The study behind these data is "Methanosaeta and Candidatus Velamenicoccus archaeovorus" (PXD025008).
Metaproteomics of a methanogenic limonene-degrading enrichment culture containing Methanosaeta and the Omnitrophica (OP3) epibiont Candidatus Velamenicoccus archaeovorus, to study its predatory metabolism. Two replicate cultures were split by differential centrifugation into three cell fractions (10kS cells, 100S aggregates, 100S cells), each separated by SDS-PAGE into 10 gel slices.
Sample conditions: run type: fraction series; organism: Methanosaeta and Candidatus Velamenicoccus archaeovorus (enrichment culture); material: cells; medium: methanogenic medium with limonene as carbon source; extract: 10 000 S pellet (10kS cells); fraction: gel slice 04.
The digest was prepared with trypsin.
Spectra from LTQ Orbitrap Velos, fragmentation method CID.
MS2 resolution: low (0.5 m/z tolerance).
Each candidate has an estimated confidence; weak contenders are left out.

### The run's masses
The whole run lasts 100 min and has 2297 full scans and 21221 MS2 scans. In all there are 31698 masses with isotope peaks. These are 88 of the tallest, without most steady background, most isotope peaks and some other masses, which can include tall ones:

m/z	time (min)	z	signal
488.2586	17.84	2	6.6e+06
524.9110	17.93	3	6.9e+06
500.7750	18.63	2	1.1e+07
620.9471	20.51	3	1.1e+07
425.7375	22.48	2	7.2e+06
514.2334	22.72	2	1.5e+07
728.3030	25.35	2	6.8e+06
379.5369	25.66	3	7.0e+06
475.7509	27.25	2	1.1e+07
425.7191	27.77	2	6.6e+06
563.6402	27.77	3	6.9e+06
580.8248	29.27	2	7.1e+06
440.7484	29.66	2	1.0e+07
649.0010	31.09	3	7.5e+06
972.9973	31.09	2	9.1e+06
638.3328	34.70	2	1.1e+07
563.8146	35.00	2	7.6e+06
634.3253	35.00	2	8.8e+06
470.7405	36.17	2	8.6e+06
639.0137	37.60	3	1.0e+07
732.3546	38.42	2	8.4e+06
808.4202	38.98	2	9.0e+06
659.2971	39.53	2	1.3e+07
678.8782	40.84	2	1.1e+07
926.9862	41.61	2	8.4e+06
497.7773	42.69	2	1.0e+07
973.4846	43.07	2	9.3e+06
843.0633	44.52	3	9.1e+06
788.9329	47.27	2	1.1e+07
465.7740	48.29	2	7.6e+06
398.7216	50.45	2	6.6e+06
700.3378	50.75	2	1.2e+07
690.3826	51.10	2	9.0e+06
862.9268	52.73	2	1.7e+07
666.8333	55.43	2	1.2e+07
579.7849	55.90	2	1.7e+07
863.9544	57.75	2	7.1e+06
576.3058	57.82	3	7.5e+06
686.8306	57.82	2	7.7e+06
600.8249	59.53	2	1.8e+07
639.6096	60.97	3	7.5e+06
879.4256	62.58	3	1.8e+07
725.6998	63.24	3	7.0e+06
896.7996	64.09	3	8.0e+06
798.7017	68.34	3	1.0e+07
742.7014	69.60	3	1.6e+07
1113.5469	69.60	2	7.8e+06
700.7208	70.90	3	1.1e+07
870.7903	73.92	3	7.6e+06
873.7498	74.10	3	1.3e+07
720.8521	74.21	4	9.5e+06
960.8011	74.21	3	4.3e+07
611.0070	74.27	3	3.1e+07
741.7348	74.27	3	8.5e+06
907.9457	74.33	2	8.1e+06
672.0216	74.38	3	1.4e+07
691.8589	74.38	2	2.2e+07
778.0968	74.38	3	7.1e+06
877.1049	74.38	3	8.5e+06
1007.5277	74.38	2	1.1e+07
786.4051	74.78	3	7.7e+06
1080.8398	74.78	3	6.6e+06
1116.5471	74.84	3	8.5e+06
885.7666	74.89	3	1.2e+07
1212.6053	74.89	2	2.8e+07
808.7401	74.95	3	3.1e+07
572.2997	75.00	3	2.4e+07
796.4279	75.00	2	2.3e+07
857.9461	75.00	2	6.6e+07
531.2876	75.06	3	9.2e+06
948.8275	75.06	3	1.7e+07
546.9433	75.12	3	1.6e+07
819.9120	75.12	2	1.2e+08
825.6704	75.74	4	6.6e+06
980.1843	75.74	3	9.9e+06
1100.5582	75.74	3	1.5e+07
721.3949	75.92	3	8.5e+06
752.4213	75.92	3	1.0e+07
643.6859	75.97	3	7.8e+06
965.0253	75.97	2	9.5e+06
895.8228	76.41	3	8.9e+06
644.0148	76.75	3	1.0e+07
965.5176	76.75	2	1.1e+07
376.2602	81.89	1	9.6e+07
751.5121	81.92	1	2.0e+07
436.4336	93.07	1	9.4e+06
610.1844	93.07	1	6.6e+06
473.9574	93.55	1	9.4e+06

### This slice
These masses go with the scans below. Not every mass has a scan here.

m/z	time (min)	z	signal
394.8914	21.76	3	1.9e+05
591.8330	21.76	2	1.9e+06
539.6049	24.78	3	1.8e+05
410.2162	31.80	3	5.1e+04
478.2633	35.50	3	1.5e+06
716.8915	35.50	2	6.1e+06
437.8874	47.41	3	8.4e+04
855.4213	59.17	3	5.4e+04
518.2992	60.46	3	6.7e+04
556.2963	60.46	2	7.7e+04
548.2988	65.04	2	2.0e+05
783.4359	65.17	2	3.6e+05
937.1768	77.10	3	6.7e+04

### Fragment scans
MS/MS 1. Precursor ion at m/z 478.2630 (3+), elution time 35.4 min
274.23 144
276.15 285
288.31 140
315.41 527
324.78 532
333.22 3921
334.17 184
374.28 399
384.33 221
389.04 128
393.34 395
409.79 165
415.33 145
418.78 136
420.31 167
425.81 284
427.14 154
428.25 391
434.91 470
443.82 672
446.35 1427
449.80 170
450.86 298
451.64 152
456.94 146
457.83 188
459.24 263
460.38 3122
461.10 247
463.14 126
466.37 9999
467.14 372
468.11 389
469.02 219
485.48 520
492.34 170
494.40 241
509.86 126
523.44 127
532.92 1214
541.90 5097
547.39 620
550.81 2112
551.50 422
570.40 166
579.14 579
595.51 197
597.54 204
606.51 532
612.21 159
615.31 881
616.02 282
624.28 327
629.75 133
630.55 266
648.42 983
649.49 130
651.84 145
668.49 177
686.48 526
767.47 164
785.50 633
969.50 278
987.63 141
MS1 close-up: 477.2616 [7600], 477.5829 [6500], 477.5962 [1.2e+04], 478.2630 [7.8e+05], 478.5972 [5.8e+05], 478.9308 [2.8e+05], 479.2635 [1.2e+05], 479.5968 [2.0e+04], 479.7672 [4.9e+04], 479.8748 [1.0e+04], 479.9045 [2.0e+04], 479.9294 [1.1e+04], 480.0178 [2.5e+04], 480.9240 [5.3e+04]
Leading candidate: GQTQSLAVTTLGTR - 99%
Fragment matches: 276.15 -> y2 | 324.78 -> y6^2+ | 333.22 -> y3 | 374.28 -> y7^2+ | 384.33 -> b8-H2O^2+ | 393.34 -> b8^2+ | 428.25 -> y4-H2O | 434.91 -> b9-H2O^2+ | 443.82 -> b9^2+ | 446.35 -> y4 | 466.37 -> y9^2+ | 494.40 -> b10^2+ | 541.90 -> b11-H2O^2+ | 547.39 -> y5 | 550.81 -> b11^2+ | 615.31 -> b6 | 648.42 -> y6 | 649.49 -> y6 isotope | 686.48 -> b7 | 785.50 -> b8

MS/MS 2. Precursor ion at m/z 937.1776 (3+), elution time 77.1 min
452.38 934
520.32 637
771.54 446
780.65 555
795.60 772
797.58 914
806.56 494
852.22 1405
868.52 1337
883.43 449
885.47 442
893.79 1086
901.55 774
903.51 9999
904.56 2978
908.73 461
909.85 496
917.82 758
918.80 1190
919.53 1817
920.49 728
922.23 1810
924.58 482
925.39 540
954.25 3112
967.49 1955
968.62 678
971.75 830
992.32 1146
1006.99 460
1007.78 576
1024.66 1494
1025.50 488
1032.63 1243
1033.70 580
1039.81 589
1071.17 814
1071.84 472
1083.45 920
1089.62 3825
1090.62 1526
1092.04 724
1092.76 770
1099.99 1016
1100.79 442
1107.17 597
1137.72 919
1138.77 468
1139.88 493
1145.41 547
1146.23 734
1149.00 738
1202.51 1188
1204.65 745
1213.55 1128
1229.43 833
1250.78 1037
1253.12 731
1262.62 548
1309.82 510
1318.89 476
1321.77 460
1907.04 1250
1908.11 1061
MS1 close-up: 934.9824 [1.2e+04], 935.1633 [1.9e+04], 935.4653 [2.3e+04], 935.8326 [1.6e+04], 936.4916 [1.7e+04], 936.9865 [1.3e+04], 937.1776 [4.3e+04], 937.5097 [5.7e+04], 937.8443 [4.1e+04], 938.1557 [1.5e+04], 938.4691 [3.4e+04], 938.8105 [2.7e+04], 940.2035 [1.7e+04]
Leading candidate: DGLVEIGLAVGIIAAQSIGEPGTQLTMR - 99%
Fragment matches: 452.38 -> y8^2+ | 520.32 -> y4 | 771.54 -> y15-H2O^2+ | 780.65 -> y15^2+ | 795.60 -> b17-H2O^2+ | 797.58 -> b8 | 806.56 -> y7 | 852.22 -> b18-H2O^2+ | 868.52 -> b9 | 885.47 -> y8-H2O | 893.79 -> y17^2+ | 903.51 -> y8 | 904.56 -> y8 isotope | 922.23 -> y18^2+ | 954.25 -> b20^2+ | 967.49 -> b10 | 968.62 -> b10 isotope | 971.75 -> y19^2+ | 1006.99 -> y20^2+ | 1024.66 -> b11 | 1025.50 -> b11 isotope | 1032.63 -> y9 | 1033.70 -> y9 isotope | 1089.62 -> y10 | 1090.62 -> y10 isotope | 1092.04 -> y22^2+ | 1137.72 -> b12 | 1138.77 -> b12 isotope | 1202.51 -> b25^2+ or y11 | 1213.55 -> y24^2+ | 1250.78 -> b13 | 1262.62 -> y25^2+ | 1321.77 -> b14 | 1907.04 -> b20 | 1908.11 -> b20 isotope

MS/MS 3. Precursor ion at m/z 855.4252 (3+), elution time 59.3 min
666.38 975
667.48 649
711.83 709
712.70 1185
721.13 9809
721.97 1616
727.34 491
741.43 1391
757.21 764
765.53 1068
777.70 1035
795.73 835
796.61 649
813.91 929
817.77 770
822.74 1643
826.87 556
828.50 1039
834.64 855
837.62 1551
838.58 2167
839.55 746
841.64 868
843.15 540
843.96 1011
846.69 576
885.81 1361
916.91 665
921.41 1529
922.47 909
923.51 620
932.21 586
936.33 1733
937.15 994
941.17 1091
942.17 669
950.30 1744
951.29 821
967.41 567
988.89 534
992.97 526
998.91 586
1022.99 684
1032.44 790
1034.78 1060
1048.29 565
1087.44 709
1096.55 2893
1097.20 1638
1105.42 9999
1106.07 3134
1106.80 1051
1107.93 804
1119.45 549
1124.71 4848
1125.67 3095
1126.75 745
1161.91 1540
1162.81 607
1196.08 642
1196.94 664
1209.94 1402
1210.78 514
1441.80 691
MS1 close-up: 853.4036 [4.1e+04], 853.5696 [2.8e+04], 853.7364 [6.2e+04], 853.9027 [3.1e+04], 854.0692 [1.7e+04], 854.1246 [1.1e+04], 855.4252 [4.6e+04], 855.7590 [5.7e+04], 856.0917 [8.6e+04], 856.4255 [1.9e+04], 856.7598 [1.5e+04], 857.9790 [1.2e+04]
Leading candidate: GGQIPQLTDTLPDTNM[Oxidation]TVYDQIK - 90%
Fragment matches: 666.38 -> y5 | 721.13 -> y12^2+ | 765.53 -> y6 | 777.70 -> y13^2+ | 885.81 -> y15^2+ | 936.33 -> y16^2+ | 941.17 -> b18-H2O^2+ | 950.30 -> b18^2+ | 1105.42 -> y19^2+ | 1124.71 -> b11 | 1125.67 -> b11 isotope | 1161.91 -> y20^2+ | 1209.94 -> b22^2+

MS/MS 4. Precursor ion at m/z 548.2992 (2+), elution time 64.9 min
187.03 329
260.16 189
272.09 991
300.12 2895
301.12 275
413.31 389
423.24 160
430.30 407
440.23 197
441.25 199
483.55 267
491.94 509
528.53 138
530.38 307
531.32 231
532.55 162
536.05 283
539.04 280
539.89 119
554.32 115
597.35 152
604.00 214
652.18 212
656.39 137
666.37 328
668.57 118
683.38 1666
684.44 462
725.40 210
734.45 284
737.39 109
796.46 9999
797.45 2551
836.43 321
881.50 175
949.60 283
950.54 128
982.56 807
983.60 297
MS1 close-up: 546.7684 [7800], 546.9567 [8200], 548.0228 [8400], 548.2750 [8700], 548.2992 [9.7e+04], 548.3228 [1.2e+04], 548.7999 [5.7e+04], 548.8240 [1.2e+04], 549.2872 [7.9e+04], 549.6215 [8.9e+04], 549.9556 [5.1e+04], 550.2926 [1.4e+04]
Leading candidate: IWLEMYIK - 99%
Fragment matches: 272.09 -> a2 | 300.12 -> b2 | 413.31 -> b3 | 491.94 -> y7^2+ | 666.37 -> y5-NH3 | 683.38 -> y5 | 684.44 -> y5 isotope | 796.46 -> y6 | 797.45 -> y6 isotope | 836.43 -> b6 | 949.60 -> b7 | 950.54 -> b7 isotope | 982.56 -> y7 | 983.60 -> y7 isotope

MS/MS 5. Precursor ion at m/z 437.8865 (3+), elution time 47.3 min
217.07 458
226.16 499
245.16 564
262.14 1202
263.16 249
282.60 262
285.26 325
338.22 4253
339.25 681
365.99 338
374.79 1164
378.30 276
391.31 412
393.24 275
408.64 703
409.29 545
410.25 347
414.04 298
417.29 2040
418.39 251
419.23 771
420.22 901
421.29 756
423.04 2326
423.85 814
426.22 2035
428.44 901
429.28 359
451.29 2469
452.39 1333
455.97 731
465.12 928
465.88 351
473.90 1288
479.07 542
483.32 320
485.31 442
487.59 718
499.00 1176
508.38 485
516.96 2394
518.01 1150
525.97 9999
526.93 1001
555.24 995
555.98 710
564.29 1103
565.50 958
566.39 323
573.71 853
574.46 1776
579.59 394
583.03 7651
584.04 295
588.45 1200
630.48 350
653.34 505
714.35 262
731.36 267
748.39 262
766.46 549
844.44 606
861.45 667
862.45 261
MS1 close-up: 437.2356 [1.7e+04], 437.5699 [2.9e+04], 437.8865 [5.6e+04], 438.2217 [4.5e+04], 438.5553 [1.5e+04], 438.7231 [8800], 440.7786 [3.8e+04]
Leading candidate: FNFHSDLIYR - 99%
Fragment matches: 262.14 -> b2 | 338.22 -> y2 | 374.79 -> b6^2+ or y6-H2O^2+ | 409.29 -> b3 | 451.29 -> y3 | 516.96 -> y8-H2O^2+ | 525.97 -> y8^2+ | 564.29 -> y4 | 583.03 -> y9^2+ | 766.46 -> y6 | 861.45 -> b7 | 862.45 -> b7 isotope

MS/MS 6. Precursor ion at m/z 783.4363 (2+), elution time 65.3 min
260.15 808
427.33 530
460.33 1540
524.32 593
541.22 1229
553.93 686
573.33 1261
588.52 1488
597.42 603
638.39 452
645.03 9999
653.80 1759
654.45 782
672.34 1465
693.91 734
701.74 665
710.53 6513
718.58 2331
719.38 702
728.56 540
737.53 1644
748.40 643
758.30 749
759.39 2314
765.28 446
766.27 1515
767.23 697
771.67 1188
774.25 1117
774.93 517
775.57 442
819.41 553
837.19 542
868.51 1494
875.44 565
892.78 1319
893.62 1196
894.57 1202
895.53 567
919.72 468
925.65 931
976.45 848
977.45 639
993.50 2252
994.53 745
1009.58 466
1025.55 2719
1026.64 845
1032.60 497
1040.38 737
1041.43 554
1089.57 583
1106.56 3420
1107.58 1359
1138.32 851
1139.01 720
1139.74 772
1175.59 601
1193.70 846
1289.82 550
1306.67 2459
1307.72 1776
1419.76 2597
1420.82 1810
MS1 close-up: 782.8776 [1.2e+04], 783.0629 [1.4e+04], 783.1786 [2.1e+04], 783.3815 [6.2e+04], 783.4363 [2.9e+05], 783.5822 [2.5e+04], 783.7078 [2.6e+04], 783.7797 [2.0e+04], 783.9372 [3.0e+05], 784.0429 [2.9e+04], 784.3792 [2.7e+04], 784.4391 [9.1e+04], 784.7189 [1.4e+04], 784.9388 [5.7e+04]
Leading candidate: not identified

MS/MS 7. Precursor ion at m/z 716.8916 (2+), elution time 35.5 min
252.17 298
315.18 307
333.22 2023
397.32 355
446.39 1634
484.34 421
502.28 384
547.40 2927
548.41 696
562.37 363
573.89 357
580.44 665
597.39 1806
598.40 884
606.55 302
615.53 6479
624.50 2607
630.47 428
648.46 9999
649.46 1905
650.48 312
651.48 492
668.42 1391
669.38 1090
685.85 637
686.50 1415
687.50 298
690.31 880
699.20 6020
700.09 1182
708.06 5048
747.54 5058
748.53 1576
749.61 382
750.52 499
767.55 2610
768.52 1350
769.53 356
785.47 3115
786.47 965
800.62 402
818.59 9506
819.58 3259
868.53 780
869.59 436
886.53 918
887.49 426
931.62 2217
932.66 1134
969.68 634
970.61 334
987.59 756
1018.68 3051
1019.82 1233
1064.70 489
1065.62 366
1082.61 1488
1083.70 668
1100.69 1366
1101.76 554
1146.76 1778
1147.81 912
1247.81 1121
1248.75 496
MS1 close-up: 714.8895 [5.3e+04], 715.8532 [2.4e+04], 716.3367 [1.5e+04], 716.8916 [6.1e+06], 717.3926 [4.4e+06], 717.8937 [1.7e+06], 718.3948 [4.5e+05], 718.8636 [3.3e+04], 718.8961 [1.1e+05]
Same neutral mass as scan 1, in a different charge state and at about the same time. The peaks in common include scan 1's b6, b7, b8, y3, y4, y5 and y6.
Leading candidate: GQTQSLAVTTLGTR - 99%
Fragment matches: 315.18 -> y3-H2O | 333.22 -> y3 | 397.32 -> b4-H2O | 446.39 -> y4 | 484.34 -> b5-H2O | 502.28 -> b5 | 547.40 -> y5 | 548.41 -> y5 isotope | 573.89 -> y11^2+ | 597.39 -> b6-H2O | 615.53 -> b6 | 624.50 -> y12^2+ | 630.47 -> y6-H2O | 648.46 -> y6 | 649.46 -> y6 isotope | 668.42 -> b7-H2O | 686.50 -> b7 | 687.50 -> b7 isotope | 708.06 -> p-H2O^2+ | 747.54 -> y7 | 748.53 -> y7 isotope | 767.55 -> b8-H2O | 785.47 -> b8 | 786.47 -> b8 isotope | 800.62 -> y8-H2O | 818.59 -> y8 | 819.58 -> y8 isotope | 868.53 -> b9-H2O | 886.53 -> b9 | 887.49 -> b9 isotope | 931.62 -> y9 | 932.66 -> y9 isotope | 969.68 -> b10-H2O | 987.59 -> b10 | 1018.68 -> y10 | 1019.82 -> y10 isotope | 1082.61 -> b11-H2O | 1100.69 -> b11 | 1101.76 -> b11 isotope | 1146.76 -> y11 | 1147.81 -> y11 isotope | 1247.81 -> y12 | 1248.75 -> y12 isotope

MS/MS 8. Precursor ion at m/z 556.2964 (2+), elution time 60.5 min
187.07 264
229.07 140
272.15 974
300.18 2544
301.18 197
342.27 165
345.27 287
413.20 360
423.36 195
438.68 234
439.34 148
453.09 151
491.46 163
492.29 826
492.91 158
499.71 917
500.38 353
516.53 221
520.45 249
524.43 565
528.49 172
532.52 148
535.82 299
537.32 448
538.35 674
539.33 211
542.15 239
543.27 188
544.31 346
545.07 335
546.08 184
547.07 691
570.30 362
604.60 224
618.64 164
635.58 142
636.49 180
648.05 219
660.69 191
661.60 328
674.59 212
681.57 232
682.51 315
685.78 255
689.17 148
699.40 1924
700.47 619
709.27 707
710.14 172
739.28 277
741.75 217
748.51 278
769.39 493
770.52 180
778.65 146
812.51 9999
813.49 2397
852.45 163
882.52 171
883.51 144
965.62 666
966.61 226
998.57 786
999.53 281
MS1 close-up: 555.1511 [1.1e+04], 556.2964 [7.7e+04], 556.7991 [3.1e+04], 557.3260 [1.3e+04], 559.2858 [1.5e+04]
Against scan 4, this peptide measures about 15.99 Da heavier. Recurring here: scan 4's b2 and b3. Moved by the same mass: scan 4's b6 to 852.45, b7 to 965.62, y5 to 699.40, y6 to 812.51, y7 to 998.57.
Leading candidate: IWLEM[Oxidation]YIK - 99%
Fragment matches: 272.15 -> a2 | 300.18 -> b2 | 413.20 -> b3 | 423.36 -> y3 | 499.71 -> y7^2+ | 524.43 -> b4-H2O | 570.30 -> y4 | 699.40 -> y5 | 700.47 -> y5 isotope | 812.51 -> y6 | 813.49 -> y6 isotope | 852.45 -> b6 | 965.62 -> b7 | 966.61 -> b7 isotope | 998.57 -> y7 | 999.53 -> y7 isotope

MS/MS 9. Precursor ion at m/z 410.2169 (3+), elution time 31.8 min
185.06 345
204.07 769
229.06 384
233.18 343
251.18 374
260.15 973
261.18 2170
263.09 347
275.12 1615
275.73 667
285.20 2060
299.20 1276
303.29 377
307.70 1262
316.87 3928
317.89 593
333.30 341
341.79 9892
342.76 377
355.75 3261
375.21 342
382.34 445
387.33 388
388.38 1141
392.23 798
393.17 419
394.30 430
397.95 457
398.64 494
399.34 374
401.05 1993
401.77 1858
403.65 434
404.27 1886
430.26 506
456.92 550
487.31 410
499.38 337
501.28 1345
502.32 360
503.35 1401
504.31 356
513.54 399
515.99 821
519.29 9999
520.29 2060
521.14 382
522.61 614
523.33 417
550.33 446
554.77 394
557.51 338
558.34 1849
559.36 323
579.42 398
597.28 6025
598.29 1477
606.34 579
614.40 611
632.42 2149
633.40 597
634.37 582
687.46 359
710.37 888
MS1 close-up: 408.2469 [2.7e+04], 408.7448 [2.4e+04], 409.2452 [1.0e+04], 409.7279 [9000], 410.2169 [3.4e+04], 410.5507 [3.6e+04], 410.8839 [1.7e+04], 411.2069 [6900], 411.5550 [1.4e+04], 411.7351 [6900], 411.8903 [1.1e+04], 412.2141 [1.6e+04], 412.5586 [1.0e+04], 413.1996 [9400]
Leading candidate: ALHAGM[Oxidation]IDSLGK - 98%
Fragment matches: 185.06 -> b2 | 204.07 -> y2 | 260.15 -> y5^2+ | 299.20 -> b6^2+ or y3-H2O | 307.70 -> y6-H2O^2+ | 316.87 -> y6^2+ | 355.75 -> b7^2+ | 375.21 -> b4-H2O | 404.27 -> y4 | 501.28 -> y5-H2O | 519.29 -> y5 | 520.29 -> y5 isotope | 597.28 -> b6 | 598.29 -> b6 isotope | 632.42 -> y6 | 633.40 -> y6 isotope | 710.37 -> b7

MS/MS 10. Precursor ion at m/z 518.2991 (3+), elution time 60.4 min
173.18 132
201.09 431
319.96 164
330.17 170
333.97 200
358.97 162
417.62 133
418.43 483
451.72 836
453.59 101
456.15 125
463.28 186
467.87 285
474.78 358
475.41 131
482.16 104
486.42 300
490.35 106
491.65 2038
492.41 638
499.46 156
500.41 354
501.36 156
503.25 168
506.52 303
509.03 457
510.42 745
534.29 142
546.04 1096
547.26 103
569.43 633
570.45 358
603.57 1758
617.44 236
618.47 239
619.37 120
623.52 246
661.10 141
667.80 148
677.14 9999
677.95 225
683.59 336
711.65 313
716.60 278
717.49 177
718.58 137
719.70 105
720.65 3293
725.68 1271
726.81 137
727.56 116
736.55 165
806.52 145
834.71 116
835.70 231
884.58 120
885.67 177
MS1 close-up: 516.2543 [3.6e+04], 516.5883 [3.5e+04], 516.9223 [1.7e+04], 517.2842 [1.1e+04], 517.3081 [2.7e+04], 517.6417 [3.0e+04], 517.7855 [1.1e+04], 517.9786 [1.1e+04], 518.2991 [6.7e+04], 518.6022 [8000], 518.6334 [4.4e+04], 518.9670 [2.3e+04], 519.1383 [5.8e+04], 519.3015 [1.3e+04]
Leading candidate: LSFDAAIVLHPTLR - 99%
Fragment matches: 201.09 -> b2 | 418.43 -> y7^2+ | 451.72 -> y12^3+ | 486.42 -> y4 | 510.42 -> y9^2+ | 546.04 -> y10^2+ | 603.57 -> y11^2+ | 623.52 -> y5 | 677.14 -> y12^2+ | 711.65 -> y13-H2O^2+ | 720.65 -> y13^2+ | 835.70 -> y7

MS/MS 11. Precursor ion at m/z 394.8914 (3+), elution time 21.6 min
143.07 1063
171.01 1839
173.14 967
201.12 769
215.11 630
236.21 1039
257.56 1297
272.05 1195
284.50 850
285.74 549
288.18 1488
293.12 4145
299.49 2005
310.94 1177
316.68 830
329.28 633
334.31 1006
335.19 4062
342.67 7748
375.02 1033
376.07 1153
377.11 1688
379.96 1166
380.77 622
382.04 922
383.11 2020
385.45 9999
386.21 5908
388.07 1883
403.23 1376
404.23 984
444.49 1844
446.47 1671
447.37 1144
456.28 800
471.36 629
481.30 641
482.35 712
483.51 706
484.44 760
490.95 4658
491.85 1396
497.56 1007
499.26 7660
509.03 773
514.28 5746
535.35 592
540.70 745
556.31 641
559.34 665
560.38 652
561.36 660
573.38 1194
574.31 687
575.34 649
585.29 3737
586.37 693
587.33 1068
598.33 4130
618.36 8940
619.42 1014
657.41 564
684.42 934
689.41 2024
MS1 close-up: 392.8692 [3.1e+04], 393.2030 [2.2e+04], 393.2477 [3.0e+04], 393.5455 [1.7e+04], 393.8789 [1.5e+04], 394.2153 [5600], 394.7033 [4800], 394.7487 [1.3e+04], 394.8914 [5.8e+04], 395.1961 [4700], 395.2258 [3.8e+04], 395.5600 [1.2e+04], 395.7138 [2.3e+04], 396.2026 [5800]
Leading candidate: ISQGIVAQNPR - 99%
Fragment matches: 173.14 -> a2 | 201.12 -> b2 | 272.05 -> y2 | 293.12 -> y5^2+ | 329.28 -> b3 | 335.19 -> b7^2+ | 342.67 -> y6^2+ | 386.21 -> y3 or b4 | 456.28 -> b9^2+ | 481.30 -> b5-H2O | 499.26 -> b5 | 514.28 -> y4 | 535.35 -> y10^2+ | 585.29 -> y5 | 586.37 -> y5 isotope | 598.33 -> b6 | 684.42 -> y6

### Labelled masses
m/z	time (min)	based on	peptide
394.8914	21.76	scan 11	ISQGIVAQNPR
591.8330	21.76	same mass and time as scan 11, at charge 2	ISQGIVAQNPR
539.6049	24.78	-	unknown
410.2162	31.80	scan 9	ALHAGM[Oxidation]IDSLGK
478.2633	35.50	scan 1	GQTQSLAVTTLGTR
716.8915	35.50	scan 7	GQTQSLAVTTLGTR
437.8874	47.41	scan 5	FNFHSDLIYR
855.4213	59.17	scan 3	GGQIPQLTDTLPDTNM[Oxidation]TVYDQIK
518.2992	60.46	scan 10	LSFDAAIVLHPTLR
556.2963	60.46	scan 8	IWLEM[Oxidation]YIK
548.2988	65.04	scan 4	IWLEMYIK
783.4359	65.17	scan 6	unknown
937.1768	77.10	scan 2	DGLVEIGLAVGIIAAQSIGEPGTQLTMR